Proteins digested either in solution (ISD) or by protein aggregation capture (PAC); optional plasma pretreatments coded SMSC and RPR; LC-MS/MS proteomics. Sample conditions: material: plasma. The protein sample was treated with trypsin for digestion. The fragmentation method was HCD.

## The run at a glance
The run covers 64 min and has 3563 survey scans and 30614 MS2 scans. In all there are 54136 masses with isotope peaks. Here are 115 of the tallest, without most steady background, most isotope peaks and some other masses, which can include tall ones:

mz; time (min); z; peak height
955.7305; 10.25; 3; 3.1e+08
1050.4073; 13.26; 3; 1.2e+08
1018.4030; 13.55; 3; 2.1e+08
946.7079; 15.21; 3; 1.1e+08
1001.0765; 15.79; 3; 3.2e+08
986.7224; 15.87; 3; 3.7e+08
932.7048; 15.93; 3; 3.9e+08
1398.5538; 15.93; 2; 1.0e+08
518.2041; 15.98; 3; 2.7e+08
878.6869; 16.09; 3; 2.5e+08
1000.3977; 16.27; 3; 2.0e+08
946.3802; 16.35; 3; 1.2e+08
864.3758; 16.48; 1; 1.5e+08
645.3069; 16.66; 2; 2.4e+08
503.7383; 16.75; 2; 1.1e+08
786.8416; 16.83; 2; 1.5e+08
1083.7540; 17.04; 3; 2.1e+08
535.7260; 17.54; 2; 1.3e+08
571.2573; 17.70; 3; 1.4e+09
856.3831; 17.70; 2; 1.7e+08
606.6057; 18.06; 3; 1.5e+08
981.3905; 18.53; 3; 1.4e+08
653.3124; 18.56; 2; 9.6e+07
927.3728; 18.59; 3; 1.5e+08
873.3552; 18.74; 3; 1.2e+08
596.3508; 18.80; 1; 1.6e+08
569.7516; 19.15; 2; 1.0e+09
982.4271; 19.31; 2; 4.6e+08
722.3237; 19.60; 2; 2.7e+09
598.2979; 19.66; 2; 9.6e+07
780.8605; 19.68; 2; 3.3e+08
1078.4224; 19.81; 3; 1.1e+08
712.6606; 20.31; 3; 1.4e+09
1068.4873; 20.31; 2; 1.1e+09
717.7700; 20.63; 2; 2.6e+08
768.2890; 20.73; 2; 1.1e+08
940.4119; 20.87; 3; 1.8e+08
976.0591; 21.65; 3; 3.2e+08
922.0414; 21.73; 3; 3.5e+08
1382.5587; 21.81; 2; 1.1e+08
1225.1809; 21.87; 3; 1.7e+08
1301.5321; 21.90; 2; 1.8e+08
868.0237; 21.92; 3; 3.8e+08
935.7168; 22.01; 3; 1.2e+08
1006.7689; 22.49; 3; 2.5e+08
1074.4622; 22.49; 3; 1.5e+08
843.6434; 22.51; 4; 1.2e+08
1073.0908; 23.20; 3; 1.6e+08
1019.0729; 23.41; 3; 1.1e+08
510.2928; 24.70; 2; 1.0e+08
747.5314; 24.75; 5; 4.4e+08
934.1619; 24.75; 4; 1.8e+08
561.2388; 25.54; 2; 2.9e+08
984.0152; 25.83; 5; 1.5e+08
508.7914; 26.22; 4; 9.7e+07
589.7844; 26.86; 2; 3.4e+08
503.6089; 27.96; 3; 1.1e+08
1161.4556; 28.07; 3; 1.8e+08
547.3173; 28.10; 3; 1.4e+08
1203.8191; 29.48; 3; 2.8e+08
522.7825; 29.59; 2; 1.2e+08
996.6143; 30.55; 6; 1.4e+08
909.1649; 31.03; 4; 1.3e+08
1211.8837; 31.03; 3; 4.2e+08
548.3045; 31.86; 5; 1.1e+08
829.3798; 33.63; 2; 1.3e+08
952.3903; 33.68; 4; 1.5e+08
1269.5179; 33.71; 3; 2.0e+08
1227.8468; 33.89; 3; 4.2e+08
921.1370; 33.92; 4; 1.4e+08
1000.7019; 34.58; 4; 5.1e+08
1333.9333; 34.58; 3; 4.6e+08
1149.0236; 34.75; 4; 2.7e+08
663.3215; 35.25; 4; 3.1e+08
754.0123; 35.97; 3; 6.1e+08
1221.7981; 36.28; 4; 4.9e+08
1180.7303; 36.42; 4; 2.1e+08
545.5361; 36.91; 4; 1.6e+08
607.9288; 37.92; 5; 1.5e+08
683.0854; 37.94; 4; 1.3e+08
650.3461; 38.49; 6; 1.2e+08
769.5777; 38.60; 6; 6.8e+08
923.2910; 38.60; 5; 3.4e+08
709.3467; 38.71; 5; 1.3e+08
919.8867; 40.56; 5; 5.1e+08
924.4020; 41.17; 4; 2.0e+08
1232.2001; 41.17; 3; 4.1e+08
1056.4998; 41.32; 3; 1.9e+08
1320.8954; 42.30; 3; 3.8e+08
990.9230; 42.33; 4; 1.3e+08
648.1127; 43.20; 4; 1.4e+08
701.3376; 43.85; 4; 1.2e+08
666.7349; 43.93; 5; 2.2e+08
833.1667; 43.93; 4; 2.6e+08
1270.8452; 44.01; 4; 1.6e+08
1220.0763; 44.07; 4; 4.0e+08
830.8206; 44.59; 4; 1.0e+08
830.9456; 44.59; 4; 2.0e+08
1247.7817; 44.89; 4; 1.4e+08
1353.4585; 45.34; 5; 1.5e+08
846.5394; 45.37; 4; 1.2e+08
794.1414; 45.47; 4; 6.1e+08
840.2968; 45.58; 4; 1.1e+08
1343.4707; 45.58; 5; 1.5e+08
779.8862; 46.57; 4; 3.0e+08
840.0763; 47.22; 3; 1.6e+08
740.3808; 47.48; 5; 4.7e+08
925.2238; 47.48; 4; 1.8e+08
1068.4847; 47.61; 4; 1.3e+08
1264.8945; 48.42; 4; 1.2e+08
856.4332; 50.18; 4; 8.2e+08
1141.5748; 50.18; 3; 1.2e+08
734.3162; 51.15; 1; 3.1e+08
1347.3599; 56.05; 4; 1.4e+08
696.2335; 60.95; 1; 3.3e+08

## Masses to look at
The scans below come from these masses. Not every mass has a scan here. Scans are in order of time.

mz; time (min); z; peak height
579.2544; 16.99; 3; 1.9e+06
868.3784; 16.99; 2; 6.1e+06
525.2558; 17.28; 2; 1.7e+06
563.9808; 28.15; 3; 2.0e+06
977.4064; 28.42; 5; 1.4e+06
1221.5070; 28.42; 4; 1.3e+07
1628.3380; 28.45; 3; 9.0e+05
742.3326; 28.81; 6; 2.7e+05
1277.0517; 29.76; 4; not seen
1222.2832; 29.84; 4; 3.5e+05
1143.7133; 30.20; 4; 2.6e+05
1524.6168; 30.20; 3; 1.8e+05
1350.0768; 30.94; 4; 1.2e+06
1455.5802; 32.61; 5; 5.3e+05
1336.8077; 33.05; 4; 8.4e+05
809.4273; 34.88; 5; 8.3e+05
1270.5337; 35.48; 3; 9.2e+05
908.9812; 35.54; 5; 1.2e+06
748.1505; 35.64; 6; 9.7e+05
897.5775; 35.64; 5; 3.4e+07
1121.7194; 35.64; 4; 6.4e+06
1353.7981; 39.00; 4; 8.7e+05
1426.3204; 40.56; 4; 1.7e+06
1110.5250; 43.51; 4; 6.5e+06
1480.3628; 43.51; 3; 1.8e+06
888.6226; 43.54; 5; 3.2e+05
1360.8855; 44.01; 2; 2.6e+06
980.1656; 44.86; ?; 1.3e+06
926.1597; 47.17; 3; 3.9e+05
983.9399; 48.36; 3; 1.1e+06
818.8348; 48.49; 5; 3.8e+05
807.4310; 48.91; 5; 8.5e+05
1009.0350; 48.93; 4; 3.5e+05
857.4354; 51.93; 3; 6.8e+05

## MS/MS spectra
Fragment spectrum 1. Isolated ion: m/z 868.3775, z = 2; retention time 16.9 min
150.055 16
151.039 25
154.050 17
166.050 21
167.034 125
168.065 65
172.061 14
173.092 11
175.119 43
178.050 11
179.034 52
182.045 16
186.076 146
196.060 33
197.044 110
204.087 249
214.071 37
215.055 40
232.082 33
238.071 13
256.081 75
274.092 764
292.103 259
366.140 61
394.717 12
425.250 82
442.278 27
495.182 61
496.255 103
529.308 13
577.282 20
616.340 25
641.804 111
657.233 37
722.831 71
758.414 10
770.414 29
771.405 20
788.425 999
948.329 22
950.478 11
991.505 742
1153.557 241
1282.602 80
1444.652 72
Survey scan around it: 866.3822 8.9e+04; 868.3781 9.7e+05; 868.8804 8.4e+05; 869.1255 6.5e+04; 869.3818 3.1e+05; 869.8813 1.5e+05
Best match: ATSSPGLR + O-linked sugar of composition HexNAc1Hex1NeuAc2 (+947.323 Da) (site open) (90%)
Annotation: 168.065: HexNAc-2H2O, 173.092: b2, 175.119: y1, 186.076: HexNAc-H2O, 204.087: HexNAc, 274.092: NeuAc-H2O, 292.103: NeuAc, 366.140: HexHexNAc, 394.717: Y0++, 425.250: y4-NH3, 442.278: y4, 496.255: Y1++, 529.308: y5, 616.340: y6, 657.233: HexHexNAcNeuAc, 788.425: Y0, 991.505: Y1

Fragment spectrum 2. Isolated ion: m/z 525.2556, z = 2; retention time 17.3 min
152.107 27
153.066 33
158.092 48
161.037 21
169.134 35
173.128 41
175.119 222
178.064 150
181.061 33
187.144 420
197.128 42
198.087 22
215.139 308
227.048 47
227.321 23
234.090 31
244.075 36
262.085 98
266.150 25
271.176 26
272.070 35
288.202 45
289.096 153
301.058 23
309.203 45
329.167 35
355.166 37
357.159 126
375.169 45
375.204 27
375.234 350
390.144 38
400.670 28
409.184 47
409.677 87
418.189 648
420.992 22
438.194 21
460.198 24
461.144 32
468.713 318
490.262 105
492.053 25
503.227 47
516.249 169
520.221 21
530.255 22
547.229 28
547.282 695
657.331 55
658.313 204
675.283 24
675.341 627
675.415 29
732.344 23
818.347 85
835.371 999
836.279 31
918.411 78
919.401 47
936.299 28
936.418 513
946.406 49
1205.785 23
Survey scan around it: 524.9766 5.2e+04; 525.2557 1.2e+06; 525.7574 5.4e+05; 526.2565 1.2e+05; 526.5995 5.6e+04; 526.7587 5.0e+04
Best match: ITC[+57.0215]QGDSLR (99%)
Annotation: 158.092: y1-NH3, 175.119: y1, 187.144: a2, 197.128: b2-H2O, 215.139: b2, 234.090: int TC[+57.0215]-CO, 244.075: int TC[+57.0215]-H2O, 262.085: int TC[+57.0215], 271.176: y2-NH3, 288.202: y2, 289.096: int C[+57.0215]Q, 329.167: y6-H2O++, 357.159: b3-H2O, 375.169: b3, 375.234: y3, 390.144: int TC[+57.0215]Q, 409.184: y7-H2O++, 409.677: y7-NH3++, 418.189: y7++, 460.198: y8-NH3++, 461.144: int C[+57.0215]QGD, 468.713: y8++, 490.262: y4, 503.227: b4, 516.249: precursor-H2O++, 530.255: y5-NH3, 547.282: y5, 657.331: y6-H2O, 658.313: y6-NH3, 675.341: y6, 818.347: y7-NH3, 835.371: y7, 918.411: y8-H2O, 936.418: y8

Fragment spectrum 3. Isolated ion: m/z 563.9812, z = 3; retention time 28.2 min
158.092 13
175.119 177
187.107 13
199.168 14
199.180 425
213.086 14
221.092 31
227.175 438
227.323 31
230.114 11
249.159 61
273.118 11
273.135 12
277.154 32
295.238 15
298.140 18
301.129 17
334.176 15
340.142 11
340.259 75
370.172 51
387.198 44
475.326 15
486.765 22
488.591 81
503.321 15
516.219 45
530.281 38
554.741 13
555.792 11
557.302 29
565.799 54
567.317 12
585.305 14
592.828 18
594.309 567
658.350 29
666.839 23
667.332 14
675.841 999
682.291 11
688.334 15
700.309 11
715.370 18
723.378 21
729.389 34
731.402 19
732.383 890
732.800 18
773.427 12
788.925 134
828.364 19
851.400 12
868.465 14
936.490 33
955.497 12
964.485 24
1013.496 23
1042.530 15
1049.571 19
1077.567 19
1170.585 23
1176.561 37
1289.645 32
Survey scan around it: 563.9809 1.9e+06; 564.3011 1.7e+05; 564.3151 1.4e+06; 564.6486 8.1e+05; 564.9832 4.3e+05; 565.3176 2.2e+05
Best match: LLIYGASSRATGIPDR (99%)
Annotation: 158.092: y1-NH3, 175.119: y1, 199.180: a2, 213.086: int PD, 221.092: int YG, 227.175: b2, 230.114: int ATG, 249.159: int IY-CO, 273.118: y2-NH3, 277.154: int IY, 334.176: int IYG, 340.259: b3, 370.172: y3-NH3, 387.198: y3, 475.326: a4, 486.765: y9++, 488.591: y14+++, 503.321: b4, 530.281: y10++, 557.302: y5, 565.799: y11++, 567.317: b11++, 585.305: y12-H2O++, 594.309: y12++, 658.350: y6, 666.839: y13-H2O++, 667.332: y13-NH3++, 675.841: y13++, 723.378: y14-H2O++, 729.389: y7, 732.383: y14++, 788.925: y15++, 868.465: y8-NH3, 955.497: y9-NH3, 1042.530: y10-NH3, 1170.585: y12-NH3

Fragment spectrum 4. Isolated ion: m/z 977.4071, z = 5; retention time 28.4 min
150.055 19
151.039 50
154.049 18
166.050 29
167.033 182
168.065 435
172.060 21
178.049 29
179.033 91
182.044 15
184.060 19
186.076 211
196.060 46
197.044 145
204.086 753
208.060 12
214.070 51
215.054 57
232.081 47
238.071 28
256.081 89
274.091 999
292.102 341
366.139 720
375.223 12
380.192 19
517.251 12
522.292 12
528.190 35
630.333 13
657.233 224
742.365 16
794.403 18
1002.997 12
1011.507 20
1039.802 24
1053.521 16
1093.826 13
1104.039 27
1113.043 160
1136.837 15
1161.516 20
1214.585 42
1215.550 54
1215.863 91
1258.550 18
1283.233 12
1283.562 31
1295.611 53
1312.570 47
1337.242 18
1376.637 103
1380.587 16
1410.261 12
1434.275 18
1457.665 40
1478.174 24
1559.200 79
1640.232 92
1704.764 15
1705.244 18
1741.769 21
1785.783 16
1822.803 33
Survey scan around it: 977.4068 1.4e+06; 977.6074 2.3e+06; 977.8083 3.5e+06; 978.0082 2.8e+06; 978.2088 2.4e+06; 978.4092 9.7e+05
Best match: ELHHLQEQN[+2861.0001]VSNAFLDK (90%)
Annotation: 168.065: HexNAc-2H2O, 186.076: HexNAc-H2O, 204.086: HexNAc, 274.091: NeuAc-H2O, 292.102: NeuAc, 366.139: HexHexNAc, 375.223: y3, 380.192: b3, 517.251: b4, 522.292: y4, 528.190: Hex2HexNAc, 630.333: b5, 657.233: HexHexNAcNeuAc, 794.403: y7, 1011.507: Y0++, 1113.043: Y1++, 1214.585: Y2++, 1295.611: Y3++, 1376.637: Y4++, 1457.665: Y5++

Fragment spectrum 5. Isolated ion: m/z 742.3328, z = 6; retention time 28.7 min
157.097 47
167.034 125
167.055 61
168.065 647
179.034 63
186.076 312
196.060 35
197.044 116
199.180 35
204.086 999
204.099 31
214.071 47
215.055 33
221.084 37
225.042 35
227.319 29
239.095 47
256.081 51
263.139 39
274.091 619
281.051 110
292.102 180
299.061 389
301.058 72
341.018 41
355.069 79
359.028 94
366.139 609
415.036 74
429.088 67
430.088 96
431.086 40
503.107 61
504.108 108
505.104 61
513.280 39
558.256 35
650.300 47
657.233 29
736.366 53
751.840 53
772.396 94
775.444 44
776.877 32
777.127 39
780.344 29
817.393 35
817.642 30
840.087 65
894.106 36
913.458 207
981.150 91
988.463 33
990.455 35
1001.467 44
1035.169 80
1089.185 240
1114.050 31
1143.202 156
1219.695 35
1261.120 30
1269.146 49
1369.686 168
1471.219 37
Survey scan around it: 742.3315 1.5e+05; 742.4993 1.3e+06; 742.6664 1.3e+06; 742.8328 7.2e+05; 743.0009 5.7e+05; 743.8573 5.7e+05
Best match: not identified

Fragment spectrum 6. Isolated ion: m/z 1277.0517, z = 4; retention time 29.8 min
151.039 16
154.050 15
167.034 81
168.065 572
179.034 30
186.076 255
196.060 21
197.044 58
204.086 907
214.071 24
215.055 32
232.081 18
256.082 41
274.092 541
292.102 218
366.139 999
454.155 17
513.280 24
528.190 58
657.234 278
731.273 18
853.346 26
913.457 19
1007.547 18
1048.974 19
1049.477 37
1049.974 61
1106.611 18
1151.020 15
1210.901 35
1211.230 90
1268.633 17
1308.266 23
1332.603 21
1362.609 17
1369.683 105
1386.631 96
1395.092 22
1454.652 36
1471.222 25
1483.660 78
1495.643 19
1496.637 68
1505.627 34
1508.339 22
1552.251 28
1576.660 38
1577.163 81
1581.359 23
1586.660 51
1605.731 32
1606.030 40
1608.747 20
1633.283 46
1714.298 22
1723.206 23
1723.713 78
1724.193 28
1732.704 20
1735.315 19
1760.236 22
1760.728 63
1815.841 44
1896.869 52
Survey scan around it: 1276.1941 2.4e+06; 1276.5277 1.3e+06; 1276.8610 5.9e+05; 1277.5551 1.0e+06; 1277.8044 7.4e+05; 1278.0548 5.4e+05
Best match: no confident match

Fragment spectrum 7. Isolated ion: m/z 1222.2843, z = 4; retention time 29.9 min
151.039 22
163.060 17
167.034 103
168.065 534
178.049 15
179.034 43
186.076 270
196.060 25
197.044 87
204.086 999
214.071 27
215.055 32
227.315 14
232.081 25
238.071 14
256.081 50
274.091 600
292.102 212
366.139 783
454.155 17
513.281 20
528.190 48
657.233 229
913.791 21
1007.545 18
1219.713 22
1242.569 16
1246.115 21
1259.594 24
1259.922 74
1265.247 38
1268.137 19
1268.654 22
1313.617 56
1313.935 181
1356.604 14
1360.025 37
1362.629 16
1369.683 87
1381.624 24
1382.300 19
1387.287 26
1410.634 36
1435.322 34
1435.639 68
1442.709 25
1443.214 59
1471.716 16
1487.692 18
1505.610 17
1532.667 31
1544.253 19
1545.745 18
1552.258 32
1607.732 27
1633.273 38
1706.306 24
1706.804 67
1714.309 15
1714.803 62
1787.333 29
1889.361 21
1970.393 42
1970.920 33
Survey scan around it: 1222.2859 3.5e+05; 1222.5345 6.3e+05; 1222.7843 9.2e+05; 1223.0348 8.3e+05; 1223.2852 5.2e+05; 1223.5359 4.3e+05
Best match: no peptide assigned

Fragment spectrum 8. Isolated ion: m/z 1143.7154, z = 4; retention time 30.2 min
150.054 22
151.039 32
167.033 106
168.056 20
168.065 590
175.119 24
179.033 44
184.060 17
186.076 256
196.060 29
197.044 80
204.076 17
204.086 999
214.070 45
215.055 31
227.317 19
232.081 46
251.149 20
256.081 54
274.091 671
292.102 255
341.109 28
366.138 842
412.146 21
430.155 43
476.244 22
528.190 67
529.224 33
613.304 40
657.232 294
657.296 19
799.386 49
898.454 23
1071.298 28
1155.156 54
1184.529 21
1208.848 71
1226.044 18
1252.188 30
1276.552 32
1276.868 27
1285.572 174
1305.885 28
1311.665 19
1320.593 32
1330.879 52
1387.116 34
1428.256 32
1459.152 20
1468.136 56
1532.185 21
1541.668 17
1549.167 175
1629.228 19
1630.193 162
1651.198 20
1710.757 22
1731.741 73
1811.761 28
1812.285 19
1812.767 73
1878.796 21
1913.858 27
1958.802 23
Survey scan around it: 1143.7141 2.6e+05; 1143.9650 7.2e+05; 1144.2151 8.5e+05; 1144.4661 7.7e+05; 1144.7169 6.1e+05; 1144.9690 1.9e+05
Best match: EDNAVQPN[+2204.7724]SSYTYVWHATER (90%)
Annotation: 168.065: HexNAc-2H2O, 175.119: y1, 186.076: HexNAc-H2O, 204.086: HexNAc, 274.091: NeuAc-H2O, 292.102: NeuAc, 341.109: b3-H2O, 366.138: HexHexNAc, 412.146: b4-H2O, 430.155: b4, 476.244: y4, 528.190: Hex2HexNAc, 529.224: b5, 613.304: y5, 657.232: HexHexNAcNeuAc, 799.386: y6, 898.454: y7, 1285.572: Y1++, 1387.116: Y2++, 1468.136: Y3++, 1549.167: Y4++, 1630.193: Y5++

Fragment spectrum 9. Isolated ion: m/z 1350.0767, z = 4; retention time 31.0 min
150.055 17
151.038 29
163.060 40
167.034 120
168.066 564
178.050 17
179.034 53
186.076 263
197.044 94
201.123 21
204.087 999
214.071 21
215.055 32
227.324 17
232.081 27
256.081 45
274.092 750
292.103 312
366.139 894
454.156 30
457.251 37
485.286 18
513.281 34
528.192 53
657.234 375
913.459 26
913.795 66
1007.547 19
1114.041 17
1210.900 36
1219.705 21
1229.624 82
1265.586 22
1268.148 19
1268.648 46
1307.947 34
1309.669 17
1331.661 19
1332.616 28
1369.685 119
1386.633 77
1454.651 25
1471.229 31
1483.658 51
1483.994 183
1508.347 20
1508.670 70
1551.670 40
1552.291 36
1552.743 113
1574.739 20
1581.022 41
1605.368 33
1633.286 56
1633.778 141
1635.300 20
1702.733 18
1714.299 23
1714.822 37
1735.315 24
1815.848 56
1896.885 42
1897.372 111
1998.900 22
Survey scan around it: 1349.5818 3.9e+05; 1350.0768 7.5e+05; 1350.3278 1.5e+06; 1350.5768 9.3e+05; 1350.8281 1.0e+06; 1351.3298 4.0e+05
Best match: no reliable match

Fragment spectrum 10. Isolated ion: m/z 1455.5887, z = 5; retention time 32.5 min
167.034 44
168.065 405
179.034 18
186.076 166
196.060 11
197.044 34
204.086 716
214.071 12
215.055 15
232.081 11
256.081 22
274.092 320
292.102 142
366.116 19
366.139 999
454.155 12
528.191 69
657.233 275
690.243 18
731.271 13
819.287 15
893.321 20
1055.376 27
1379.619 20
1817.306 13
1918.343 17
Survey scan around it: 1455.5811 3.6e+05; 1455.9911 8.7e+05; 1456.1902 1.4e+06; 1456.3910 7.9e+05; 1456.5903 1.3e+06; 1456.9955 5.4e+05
Best match: not identified

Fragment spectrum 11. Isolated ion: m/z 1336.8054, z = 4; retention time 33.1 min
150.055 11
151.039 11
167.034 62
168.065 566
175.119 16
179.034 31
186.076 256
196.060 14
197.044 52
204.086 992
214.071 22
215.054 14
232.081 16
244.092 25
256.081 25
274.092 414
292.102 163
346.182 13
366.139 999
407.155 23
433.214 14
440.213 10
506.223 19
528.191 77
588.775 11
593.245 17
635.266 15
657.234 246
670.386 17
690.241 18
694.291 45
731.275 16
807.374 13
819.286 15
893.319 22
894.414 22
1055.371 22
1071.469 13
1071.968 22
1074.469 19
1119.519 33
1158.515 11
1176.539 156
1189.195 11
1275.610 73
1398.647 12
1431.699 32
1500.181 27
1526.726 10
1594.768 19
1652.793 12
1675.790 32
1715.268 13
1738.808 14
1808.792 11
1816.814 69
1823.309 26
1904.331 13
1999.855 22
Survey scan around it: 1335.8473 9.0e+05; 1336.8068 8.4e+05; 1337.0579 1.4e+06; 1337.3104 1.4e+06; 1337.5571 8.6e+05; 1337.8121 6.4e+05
Best match: DQYVEPEN[+1913.6770]VTIQC[+57.0215]DSGYGVVGPQSITC[+57.0215]SGNR via the M+1 peak (90%)
Annotation: 168.065: HexNAc-2H2O, 175.119: y1, 186.076: HexNAc-H2O, 204.086: HexNAc, 244.092: b2, 274.092: NeuAc-H2O, 292.102: NeuAc, 346.182: y3, 366.139: HexHexNAc, 407.155: b3, 433.214: y4, 440.213: int PENV, 506.223: b4, 528.191: Hex2HexNAc, 588.775: y11++, 593.245: y5, 635.266: b5, 657.234: HexHexNAcNeuAc, 694.291: y6, 807.374: y7, 894.414: y8, 1071.469: y20++, 1071.968: y20++ M+1, 1074.469: b9, 1119.519: y10, 1176.539: y11, 1275.610: y12, 1398.647: b12-H2O, 1431.699: y14, 1594.768: y15, 1715.268: Y0++, 1738.808: y17, 1816.814: Y1++

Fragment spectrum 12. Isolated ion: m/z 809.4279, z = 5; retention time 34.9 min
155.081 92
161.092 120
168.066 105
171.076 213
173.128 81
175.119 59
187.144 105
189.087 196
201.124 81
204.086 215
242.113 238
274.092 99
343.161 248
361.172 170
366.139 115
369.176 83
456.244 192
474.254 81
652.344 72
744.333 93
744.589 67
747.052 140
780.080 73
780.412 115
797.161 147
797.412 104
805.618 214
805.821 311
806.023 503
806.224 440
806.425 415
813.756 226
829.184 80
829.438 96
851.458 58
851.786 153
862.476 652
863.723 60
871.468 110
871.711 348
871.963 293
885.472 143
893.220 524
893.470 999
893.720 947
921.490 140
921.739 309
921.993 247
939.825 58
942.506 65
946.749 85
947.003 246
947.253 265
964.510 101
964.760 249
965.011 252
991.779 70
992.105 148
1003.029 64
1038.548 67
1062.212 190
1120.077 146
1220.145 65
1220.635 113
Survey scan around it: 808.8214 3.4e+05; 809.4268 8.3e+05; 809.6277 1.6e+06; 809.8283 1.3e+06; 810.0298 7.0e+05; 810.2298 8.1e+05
Best match: STATISGLKPGVDYTITVYAVTGRGDSPASSKPISINYR (90%)
Annotation: 161.092: a2, 171.076: b2-H2O, 175.119: y1, 189.087: b2, 242.113: b3-H2O, 343.161: b4-H2O, 361.172: b4, 369.176: int PGVD, 456.244: b5-H2O, 474.254: b5, 652.344: y5, 747.052: y21+++, 780.080: y22+++, 780.412: y22+++ M+1, 805.821: precursor-H2O^5, 806.023: precursor-NH3^5, 806.224: precursor-NH3^5 M+1, 806.425: precursor-NH3^5 M+2, 813.756: y23+++, 851.458: y24+++, 851.786: y24+++ M+1, 862.476: y7, 1003.029: y19++, 1038.548: y20++, 1062.212: y30+++, 1120.077: b22++, 1220.145: y23++

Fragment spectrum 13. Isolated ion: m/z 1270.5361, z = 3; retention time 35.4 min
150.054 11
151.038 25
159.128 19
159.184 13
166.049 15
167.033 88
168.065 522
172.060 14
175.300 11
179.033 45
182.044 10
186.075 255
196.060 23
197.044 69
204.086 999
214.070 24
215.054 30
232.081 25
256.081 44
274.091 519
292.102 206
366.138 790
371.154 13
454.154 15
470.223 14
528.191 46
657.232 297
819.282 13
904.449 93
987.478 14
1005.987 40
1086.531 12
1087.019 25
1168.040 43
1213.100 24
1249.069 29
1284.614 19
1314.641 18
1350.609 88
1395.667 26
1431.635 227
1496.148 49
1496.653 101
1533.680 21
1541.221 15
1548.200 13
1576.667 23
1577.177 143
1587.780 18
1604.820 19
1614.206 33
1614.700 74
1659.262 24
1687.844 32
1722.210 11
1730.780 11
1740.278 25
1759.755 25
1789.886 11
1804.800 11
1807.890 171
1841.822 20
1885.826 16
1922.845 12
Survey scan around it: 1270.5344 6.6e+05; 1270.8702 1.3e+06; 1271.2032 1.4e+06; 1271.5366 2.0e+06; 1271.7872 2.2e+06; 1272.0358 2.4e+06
Best match: unknown

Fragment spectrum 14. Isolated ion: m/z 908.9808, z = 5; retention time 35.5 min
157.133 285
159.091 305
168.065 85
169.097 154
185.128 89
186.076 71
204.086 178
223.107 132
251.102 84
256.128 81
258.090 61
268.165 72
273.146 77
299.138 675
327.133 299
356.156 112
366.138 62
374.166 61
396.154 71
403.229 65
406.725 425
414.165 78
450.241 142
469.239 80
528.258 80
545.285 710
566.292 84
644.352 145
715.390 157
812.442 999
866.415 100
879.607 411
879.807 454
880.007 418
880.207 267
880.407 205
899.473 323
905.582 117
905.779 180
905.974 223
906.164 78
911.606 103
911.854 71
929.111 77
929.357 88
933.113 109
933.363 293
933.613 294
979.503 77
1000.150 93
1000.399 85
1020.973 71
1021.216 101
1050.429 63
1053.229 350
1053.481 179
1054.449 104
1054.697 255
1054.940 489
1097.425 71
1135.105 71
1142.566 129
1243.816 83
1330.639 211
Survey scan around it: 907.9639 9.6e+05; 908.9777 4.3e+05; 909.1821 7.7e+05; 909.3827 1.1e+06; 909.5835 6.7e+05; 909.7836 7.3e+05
Best match: YYSYYC[+57.0215]DEHFETPSGSYWDHIH[+57.0215]C[+57.0215]TQDGWSPAVPC[+57.0215]LR (10%) / YYSYYC[+57.0215]DEH[+57.0215]FETPSGSYWDHIHC[+57.0215]TQDGWSPAVPC[+57.0215]LR (10%) / YYSYYC[+57.0215]DEHFETPSGSYWDH[+57.0215]IHC[+57.0215]TQDGWSPAVPC[+57.0215]LR (10%)
The site of the modification is ambiguous.
Annotation, taking the likeliest candidate: 159.091: imm(W), 256.128: int SPA, 268.165: int PAV, 273.146: y4++, 299.138: a2, 327.133: b2, 396.154: b3-H2O, 406.725: y7++, 414.165: b3, 450.241: y8++, 528.258: y4-NH3, 545.285: y4, 644.352: y5, 715.390: y6, 812.442: y7, 899.473: y8, 1142.566: y10, 1243.816: b29+++

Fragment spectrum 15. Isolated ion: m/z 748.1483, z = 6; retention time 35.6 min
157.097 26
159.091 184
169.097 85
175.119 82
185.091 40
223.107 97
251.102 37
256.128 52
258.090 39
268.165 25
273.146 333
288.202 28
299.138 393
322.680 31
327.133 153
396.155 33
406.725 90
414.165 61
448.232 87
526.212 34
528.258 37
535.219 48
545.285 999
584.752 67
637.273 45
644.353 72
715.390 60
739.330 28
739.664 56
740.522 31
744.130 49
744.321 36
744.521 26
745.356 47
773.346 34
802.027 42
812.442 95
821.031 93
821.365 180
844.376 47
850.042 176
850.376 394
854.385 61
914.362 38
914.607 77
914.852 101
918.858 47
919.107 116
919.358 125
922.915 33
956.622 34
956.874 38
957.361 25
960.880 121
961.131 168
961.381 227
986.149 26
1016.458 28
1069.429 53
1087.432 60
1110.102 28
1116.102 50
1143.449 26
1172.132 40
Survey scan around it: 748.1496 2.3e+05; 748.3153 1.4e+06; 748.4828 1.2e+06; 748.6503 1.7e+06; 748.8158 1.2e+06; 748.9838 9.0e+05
Best match: YYSYYC[+57.0215]DEHFETPSGSYWDHIHC[+57.0215]TQDGWSPAVPC[+57.0215]LR (90%)
Annotation: 157.097: int PS-CO, 159.091: imm(W), 169.097: int PA, 175.119: y1, 185.091: int PS, 223.107: int YS-CO, 251.102: int YS, 256.128: int SPA, 258.090: int PC[+57.0215], 268.165: int PAV, 273.146: y4++, 288.202: y2, 299.138: a2, 322.680: y5++, 327.133: b2, 396.155: b3-H2O, 406.725: y7++, 414.165: b3, 448.232: y3, 528.258: y4-NH3, 545.285: y4, 644.353: y5, 715.390: y6, 812.442: y7

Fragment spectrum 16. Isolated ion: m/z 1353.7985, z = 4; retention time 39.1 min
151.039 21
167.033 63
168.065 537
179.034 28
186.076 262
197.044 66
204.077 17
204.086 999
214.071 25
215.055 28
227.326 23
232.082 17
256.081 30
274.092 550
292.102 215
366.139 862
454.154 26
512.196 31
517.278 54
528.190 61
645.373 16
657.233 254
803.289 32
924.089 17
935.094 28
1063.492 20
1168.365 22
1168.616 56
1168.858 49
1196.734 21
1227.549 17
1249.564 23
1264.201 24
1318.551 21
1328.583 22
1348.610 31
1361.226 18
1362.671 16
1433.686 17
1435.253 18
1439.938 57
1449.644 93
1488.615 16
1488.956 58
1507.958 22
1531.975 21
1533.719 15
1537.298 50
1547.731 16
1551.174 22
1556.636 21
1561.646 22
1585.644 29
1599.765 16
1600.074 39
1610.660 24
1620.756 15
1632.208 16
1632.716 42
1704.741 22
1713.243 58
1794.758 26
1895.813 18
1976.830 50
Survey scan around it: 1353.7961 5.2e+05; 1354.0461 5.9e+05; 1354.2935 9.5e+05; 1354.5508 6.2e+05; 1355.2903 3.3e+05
Best match: ELPGVC[+57.0215]N[+2715.9626]ETMMALWEEC[+57.0215]KPC[+57.0215]LK via the M+1 peak (90%)
Annotation: 168.065: HexNAc-2H2O, 186.076: HexNAc-H2O, 204.086: HexNAc, 274.092: NeuAc-H2O, 292.102: NeuAc, 366.139: HexHexNAc, 512.196: HexHexNAcFuc, 517.278: y4, 528.190: Hex2HexNAc, 645.373: y5, 657.233: HexHexNAcNeuAc, 1063.492: y8, 1249.564: y9, 1433.686: y11, 1449.644: Y1++, 1551.174: Y2++, 1632.208: Y3++, 1632.716: b14, 1713.243: Y4++

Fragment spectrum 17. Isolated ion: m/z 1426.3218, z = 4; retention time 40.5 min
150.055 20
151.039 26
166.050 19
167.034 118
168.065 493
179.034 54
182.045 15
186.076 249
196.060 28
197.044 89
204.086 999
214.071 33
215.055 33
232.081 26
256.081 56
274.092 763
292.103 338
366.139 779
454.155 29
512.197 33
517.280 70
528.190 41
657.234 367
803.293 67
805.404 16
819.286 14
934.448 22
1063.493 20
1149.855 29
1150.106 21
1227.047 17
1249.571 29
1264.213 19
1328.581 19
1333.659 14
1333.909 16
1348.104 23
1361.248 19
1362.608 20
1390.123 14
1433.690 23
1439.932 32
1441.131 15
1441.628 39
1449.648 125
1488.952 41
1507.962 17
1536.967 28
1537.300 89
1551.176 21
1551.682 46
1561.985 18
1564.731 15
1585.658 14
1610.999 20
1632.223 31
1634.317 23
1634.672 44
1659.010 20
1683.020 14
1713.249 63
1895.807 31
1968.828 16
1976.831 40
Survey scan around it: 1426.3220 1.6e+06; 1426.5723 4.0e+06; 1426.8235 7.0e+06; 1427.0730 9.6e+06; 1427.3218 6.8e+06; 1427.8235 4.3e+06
Best match: ELPGVC[+57.0215]N[+3007.0580]ETMMALWEEC[+57.0215]KPC[+57.0215]LK (90%)
Annotation: 168.065: HexNAc-2H2O, 186.076: HexNAc-H2O, 204.086: HexNAc, 274.092: NeuAc-H2O, 292.103: NeuAc, 366.139: HexHexNAc, 512.197: HexHexNAcFuc, 517.280: y4, 528.190: Hex2HexNAc, 657.234: HexHexNAcNeuAc, 805.404: y6, 934.448: y7, 1063.493: y8, 1227.047: y20++, 1249.571: y9, 1348.104: Y0++, 1433.690: y11, 1449.648: Y1++, 1551.176: Y2++, 1551.682: Y2++ M+1, 1564.731: y12, 1632.223: Y3++, 1713.249: Y4++

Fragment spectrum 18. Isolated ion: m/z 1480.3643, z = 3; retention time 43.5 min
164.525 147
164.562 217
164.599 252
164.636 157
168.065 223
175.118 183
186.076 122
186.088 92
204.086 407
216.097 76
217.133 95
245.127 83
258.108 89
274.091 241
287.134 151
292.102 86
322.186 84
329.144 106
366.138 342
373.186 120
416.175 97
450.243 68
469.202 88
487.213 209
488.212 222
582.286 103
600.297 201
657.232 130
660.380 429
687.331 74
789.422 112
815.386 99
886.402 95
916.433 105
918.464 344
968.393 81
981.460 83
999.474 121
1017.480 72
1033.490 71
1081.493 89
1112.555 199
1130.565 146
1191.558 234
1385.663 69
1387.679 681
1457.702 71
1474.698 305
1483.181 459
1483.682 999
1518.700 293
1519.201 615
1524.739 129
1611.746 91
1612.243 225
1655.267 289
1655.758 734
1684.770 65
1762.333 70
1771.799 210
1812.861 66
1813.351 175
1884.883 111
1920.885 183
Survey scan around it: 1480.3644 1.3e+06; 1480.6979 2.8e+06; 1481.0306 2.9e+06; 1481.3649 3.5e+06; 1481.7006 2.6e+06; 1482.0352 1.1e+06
Best match: TGQEALSQTTISWAPFQDTSEYIISC[+57.0215]HPVGTDEEPLQFR (99%)
Annotation: 175.118: y1, 186.088: int GQ, 216.097: int SQ, 217.133: int PF-CO, 245.127: int PF, 258.108: int QE, 287.134: b3, 322.186: y2, 329.144: int QEA, 373.186: int PFQ, 416.175: b4, 450.243: y3, 469.202: b5-H2O, 487.213: b5, 488.212: int PFQD, 582.286: b6-H2O, 600.297: b6, 660.380: y5, 687.331: b7, 789.422: y6, 815.386: b8, 886.402: y15++, 916.433: b9, 918.464: y7, 1017.480: b10, 1033.490: y8, 1112.555: b11-H2O, 1130.565: b11, 1191.558: y10, 1385.663: b13-H2O, 1387.679: y12, 1483.181: y25++, 1483.682: y25++ M+1, 1518.700: y26++, 1519.201: y26++ M+1, 1524.739: y13, 1611.746: y27++, 1612.243: y27++ M+1, 1655.267: y28++, 1655.758: y28++ M+1, 1684.770: y14, 1762.333: y30++, 1771.799: y15, 1884.883: y16

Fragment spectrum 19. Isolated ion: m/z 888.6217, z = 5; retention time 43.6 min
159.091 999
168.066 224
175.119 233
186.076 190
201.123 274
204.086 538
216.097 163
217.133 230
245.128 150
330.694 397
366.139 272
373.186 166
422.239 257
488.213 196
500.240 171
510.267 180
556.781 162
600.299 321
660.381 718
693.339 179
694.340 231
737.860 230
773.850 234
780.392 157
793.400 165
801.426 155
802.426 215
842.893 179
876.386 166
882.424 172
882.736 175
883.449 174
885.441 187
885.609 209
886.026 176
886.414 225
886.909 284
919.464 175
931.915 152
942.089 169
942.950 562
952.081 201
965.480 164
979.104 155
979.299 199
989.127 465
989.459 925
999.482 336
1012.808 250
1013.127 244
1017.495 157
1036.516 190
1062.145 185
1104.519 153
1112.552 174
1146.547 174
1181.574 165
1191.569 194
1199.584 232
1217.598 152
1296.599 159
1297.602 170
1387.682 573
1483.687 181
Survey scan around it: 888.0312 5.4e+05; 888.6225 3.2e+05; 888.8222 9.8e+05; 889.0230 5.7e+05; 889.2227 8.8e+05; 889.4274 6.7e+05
The same neutral mass as scan 18, at another charge and at about the same time. Recurring here: that scan's b6, b10, y1, y5, y10, y12 and y15++.
Best match: TGQEALSQTTISWAPFQDTSEYIISC[+57.0215]HPVGTDEEPLQFR (90%)
Annotation: 159.091: imm(W), 175.119: y1, 330.694: y5++, 373.186: int PFQ, 488.213: int PFQD, 600.299: b6, 660.381: y5, 694.340: y12++, 842.893: y14++, 886.414: y15++, 886.909: y15++ M+1, 942.950: y16++, 989.127: y25+++, 989.459: y25+++ M+1, 999.482: y17++, 1012.808: y26+++, 1017.495: b10, 1112.552: b11-H2O, 1191.569: y10, 1199.584: b12-H2O, 1217.598: b12, 1387.682: y12

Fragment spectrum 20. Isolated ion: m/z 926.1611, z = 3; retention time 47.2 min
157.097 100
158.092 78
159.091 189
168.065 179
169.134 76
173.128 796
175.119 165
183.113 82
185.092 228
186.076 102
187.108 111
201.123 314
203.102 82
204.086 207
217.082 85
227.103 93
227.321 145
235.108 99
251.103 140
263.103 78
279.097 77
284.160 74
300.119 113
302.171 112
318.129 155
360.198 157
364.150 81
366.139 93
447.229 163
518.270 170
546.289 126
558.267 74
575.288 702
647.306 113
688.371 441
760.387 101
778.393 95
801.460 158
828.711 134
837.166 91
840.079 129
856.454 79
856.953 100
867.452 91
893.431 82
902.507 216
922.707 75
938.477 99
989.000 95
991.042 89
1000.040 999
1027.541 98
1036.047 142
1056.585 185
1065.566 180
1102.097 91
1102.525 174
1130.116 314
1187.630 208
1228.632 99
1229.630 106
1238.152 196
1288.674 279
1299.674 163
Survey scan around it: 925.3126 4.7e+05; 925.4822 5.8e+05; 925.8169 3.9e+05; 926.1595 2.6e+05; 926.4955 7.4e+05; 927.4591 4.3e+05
Best match: SITTDFIPSFRLVAYYTLIGASGQR (99%)
Annotation: 157.097: int PS-CO, 158.092: y1-NH3, 173.128: a2, 175.119: y1, 183.113: b2-H2O, 185.092: int PS, 201.123: b2, 203.102: int TT, 217.082: int TD, 235.108: int SF, 263.103: int DF, 284.160: b3-H2O, 300.119: int TTD-H2O, 302.171: b3, 318.129: int TTD, 360.198: y3, 364.150: int TDF, 447.229: y4, 518.270: y5, 558.267: y6-NH3, 575.288: y6, 647.306: b6-H2O, 688.371: y7, 760.387: b7-H2O, 778.393: b7, 801.460: y8, 856.454: b15++, 856.953: b15++ M+1, 902.507: y9, 991.042: y18-H2O++, 1000.040: y18++, 1036.047: b18-H2O++, 1056.585: y19++, 1065.566: y10, 1130.116: b20++, 1187.630: y21++, 1228.632: y11, 1229.630: y22-NH3++, 1238.152: y22++, 1288.674: y23++, 1299.674: y12

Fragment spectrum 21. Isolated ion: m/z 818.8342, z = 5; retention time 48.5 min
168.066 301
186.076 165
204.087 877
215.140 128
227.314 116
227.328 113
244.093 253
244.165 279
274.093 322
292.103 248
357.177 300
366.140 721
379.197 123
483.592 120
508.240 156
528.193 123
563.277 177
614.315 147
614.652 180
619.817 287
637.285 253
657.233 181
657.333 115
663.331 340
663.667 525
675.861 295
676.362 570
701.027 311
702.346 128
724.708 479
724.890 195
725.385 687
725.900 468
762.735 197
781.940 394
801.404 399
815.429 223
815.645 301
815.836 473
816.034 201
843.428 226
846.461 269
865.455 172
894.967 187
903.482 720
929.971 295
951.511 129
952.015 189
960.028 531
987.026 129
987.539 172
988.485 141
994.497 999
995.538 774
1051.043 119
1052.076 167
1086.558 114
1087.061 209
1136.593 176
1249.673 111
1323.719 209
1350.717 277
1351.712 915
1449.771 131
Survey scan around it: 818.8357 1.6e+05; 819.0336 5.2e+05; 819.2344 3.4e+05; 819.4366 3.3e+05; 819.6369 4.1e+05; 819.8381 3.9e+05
Best match: SGNTFRPEVHLLPPPSEELALNELVTLTC[+57.0215]LARGFSPK (99%)
Annotation: 215.140: int TL, 244.093: int NE, 244.165: y2, 357.177: int LNE, 379.197: int PPPS, 483.592: b13+++, 508.240: int PPPSE, 563.277: b10++, 619.817: b11++, 637.285: int PPPSEE, 675.861: y12++, 676.362: b12++, 701.027: b19+++, 724.708: b20+++, 724.890: b13++, 781.940: y14++, 815.429: precursor-NH3^5, 843.428: b23+++, 846.461: y15++, 865.455: b16++, 894.967: y16-NH3++, 903.482: y16++, 929.971: b17++, 951.511: y26+++, 960.028: y17++, 987.026: y18-NH3++, 988.485: b9, 994.497: b18++, 995.538: y18++, 1051.043: b19++, 1052.076: y19++, 1086.558: b20++, 1087.061: b20++ M+1, 1136.593: y10, 1249.673: y11, 1323.719: a12, 1350.717: y12, 1351.712: b12

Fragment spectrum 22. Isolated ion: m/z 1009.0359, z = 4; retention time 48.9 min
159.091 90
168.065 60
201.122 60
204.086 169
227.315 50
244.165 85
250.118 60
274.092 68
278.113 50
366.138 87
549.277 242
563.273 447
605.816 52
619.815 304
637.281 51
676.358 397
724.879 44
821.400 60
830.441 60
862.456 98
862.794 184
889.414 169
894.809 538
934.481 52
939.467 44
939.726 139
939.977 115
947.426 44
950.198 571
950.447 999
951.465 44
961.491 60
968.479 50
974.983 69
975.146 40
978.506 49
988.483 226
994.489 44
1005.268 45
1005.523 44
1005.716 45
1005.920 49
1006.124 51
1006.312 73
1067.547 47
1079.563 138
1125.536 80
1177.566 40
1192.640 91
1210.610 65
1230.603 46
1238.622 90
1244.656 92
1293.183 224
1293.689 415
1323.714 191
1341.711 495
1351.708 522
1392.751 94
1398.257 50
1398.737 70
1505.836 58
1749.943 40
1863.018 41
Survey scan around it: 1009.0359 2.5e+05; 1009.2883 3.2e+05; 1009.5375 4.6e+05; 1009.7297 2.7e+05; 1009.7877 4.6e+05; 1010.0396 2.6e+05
Against scan 21, this peptide measures about 57.02 Da lighter. The peaks in common include scan 21's b9, b10++, b11++, b12, b12++, b13++, b18++ and y2. Moved by the same mass: scan 21's y10 to 1079.563, y11 to 1192.640, y12 to 1293.689.
Best match: SGNTFRPEVHLLPPPSEELALNELVTLTCLARGFSPK (90%)
Annotation: 201.122: int VT, 244.165: y2, 563.273: b10++, 619.815: b11++, 637.281: int PPPSEE, 676.358: b12++, 724.879: b13++, 862.456: y24+++, 862.794: y24+++ M+1, 889.414: b8, 894.809: y25+++, 961.491: y9-NH3, 978.506: y9, 988.483: b9, 994.489: b18++, 1079.563: y10, 1125.536: b10, 1192.640: y11, 1238.622: b11, 1244.656: y23++, 1293.183: y24++, 1293.689: y12, 1323.714: a12, 1341.711: y25++, 1351.708: b12, 1392.751: y13, 1398.257: y26++, 1505.836: y14

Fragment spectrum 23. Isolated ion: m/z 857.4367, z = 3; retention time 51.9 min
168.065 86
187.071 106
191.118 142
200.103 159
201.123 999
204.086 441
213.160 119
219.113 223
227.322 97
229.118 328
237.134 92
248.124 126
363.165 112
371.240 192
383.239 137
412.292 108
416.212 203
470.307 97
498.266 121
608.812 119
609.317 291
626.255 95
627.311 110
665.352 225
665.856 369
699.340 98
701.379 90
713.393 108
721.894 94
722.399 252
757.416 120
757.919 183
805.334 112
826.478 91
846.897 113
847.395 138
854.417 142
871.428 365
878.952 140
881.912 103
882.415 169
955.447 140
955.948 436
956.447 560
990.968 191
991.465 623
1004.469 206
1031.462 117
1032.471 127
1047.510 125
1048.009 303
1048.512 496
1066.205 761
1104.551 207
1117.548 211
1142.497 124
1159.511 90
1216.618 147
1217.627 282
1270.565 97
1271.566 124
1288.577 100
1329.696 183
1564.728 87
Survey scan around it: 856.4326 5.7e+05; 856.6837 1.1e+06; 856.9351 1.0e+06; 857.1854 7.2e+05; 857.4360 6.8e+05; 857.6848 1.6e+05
Best match: DLGEENFKALVLIAFAQYLQQC[+57.0215] (85%)
Annotation: 201.123: a2, 229.118: b2, 363.165: int AQY, 412.292: int KALV, 608.812: b11++, 665.352: b12++, 721.894: b13++, 757.416: b14++, 757.919: b14++ M+1, 805.334: b7, 1004.469: b9, 1117.548: b10, 1216.618: b11, 1329.696: b12

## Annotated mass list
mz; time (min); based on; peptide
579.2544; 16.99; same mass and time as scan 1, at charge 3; ATSSPGLR with O-linked sugar of composition HexNAc1Hex1NeuAc2 (+947.323 Da); the site is not settled
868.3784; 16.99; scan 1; ATSSPGLR, carrying O-linked sugar of composition HexNAc1Hex1NeuAc2 (+947.323 Da) at an undetermined site
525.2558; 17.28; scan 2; ITC[+57.0215]QGDSLR
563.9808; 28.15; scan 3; LLIYGASSRATGIPDR
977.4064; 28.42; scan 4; ELHHLQEQN[+2861.0001]VSNAFLDK
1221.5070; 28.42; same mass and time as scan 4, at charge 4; ELHHLQEQN[+2861.0001]VSNAFLDK
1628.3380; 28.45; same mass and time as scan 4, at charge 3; ELHHLQEQN[+2861.0001]VSNAFLDK
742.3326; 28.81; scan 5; unlabelled
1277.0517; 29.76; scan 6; unlabelled
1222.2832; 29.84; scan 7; unlabelled
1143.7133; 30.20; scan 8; EDNAVQPN[+2204.7724]SSYTYVWHATER
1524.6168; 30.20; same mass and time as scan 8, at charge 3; EDNAVQPN[+2204.7724]SSYTYVWHATER
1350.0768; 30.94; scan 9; unlabelled
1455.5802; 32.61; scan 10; unlabelled
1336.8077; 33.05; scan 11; DQYVEPEN[+1913.6770]VTIQC[+57.0215]DSGYGVVGPQSITC[+57.0215]SGNR via the M+1 peak
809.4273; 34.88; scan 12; STATISGLKPGVDYTITVYAVTGRGDSPASSKPISINYR
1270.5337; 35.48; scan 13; unlabelled
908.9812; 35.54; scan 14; YYSYYC[+57.0215]DEHFETPSGSYWDHIH[+57.0215]C[+57.0215]TQDGWSPAVPC[+57.0215]LR (only a guess)
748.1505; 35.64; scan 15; YYSYYC[+57.0215]DEHFETPSGSYWDHIHC[+57.0215]TQDGWSPAVPC[+57.0215]LR
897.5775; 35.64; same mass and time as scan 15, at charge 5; YYSYYC[+57.0215]DEHFETPSGSYWDHIHC[+57.0215]TQDGWSPAVPC[+57.0215]LR
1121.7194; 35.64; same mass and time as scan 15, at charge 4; YYSYYC[+57.0215]DEHFETPSGSYWDHIHC[+57.0215]TQDGWSPAVPC[+57.0215]LR
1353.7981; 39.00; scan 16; ELPGVC[+57.0215]N[+2715.9626]ETMMALWEEC[+57.0215]KPC[+57.0215]LK via the M+1 peak
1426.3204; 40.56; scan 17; ELPGVC[+57.0215]N[+3007.0580]ETMMALWEEC[+57.0215]KPC[+57.0215]LK
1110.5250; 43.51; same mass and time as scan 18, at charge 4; TGQEALSQTTISWAPFQDTSEYIISC[+57.0215]HPVGTDEEPLQFR
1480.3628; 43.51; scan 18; TGQEALSQTTISWAPFQDTSEYIISC[+57.0215]HPVGTDEEPLQFR
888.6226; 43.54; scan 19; TGQEALSQTTISWAPFQDTSEYIISC[+57.0215]HPVGTDEEPLQFR
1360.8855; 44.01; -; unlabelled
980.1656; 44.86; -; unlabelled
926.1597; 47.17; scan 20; SITTDFIPSFRLVAYYTLIGASGQR
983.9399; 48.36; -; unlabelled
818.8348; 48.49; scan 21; SGNTFRPEVHLLPPPSEELALNELVTLTC[+57.0215]LARGFSPK
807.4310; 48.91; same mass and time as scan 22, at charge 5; SGNTFRPEVHLLPPPSEELALNELVTLTCLARGFSPK
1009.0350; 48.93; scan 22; SGNTFRPEVHLLPPPSEELALNELVTLTCLARGFSPK
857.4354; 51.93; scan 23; DLGEENFKALVLIAFAQYLQQC[+57.0215]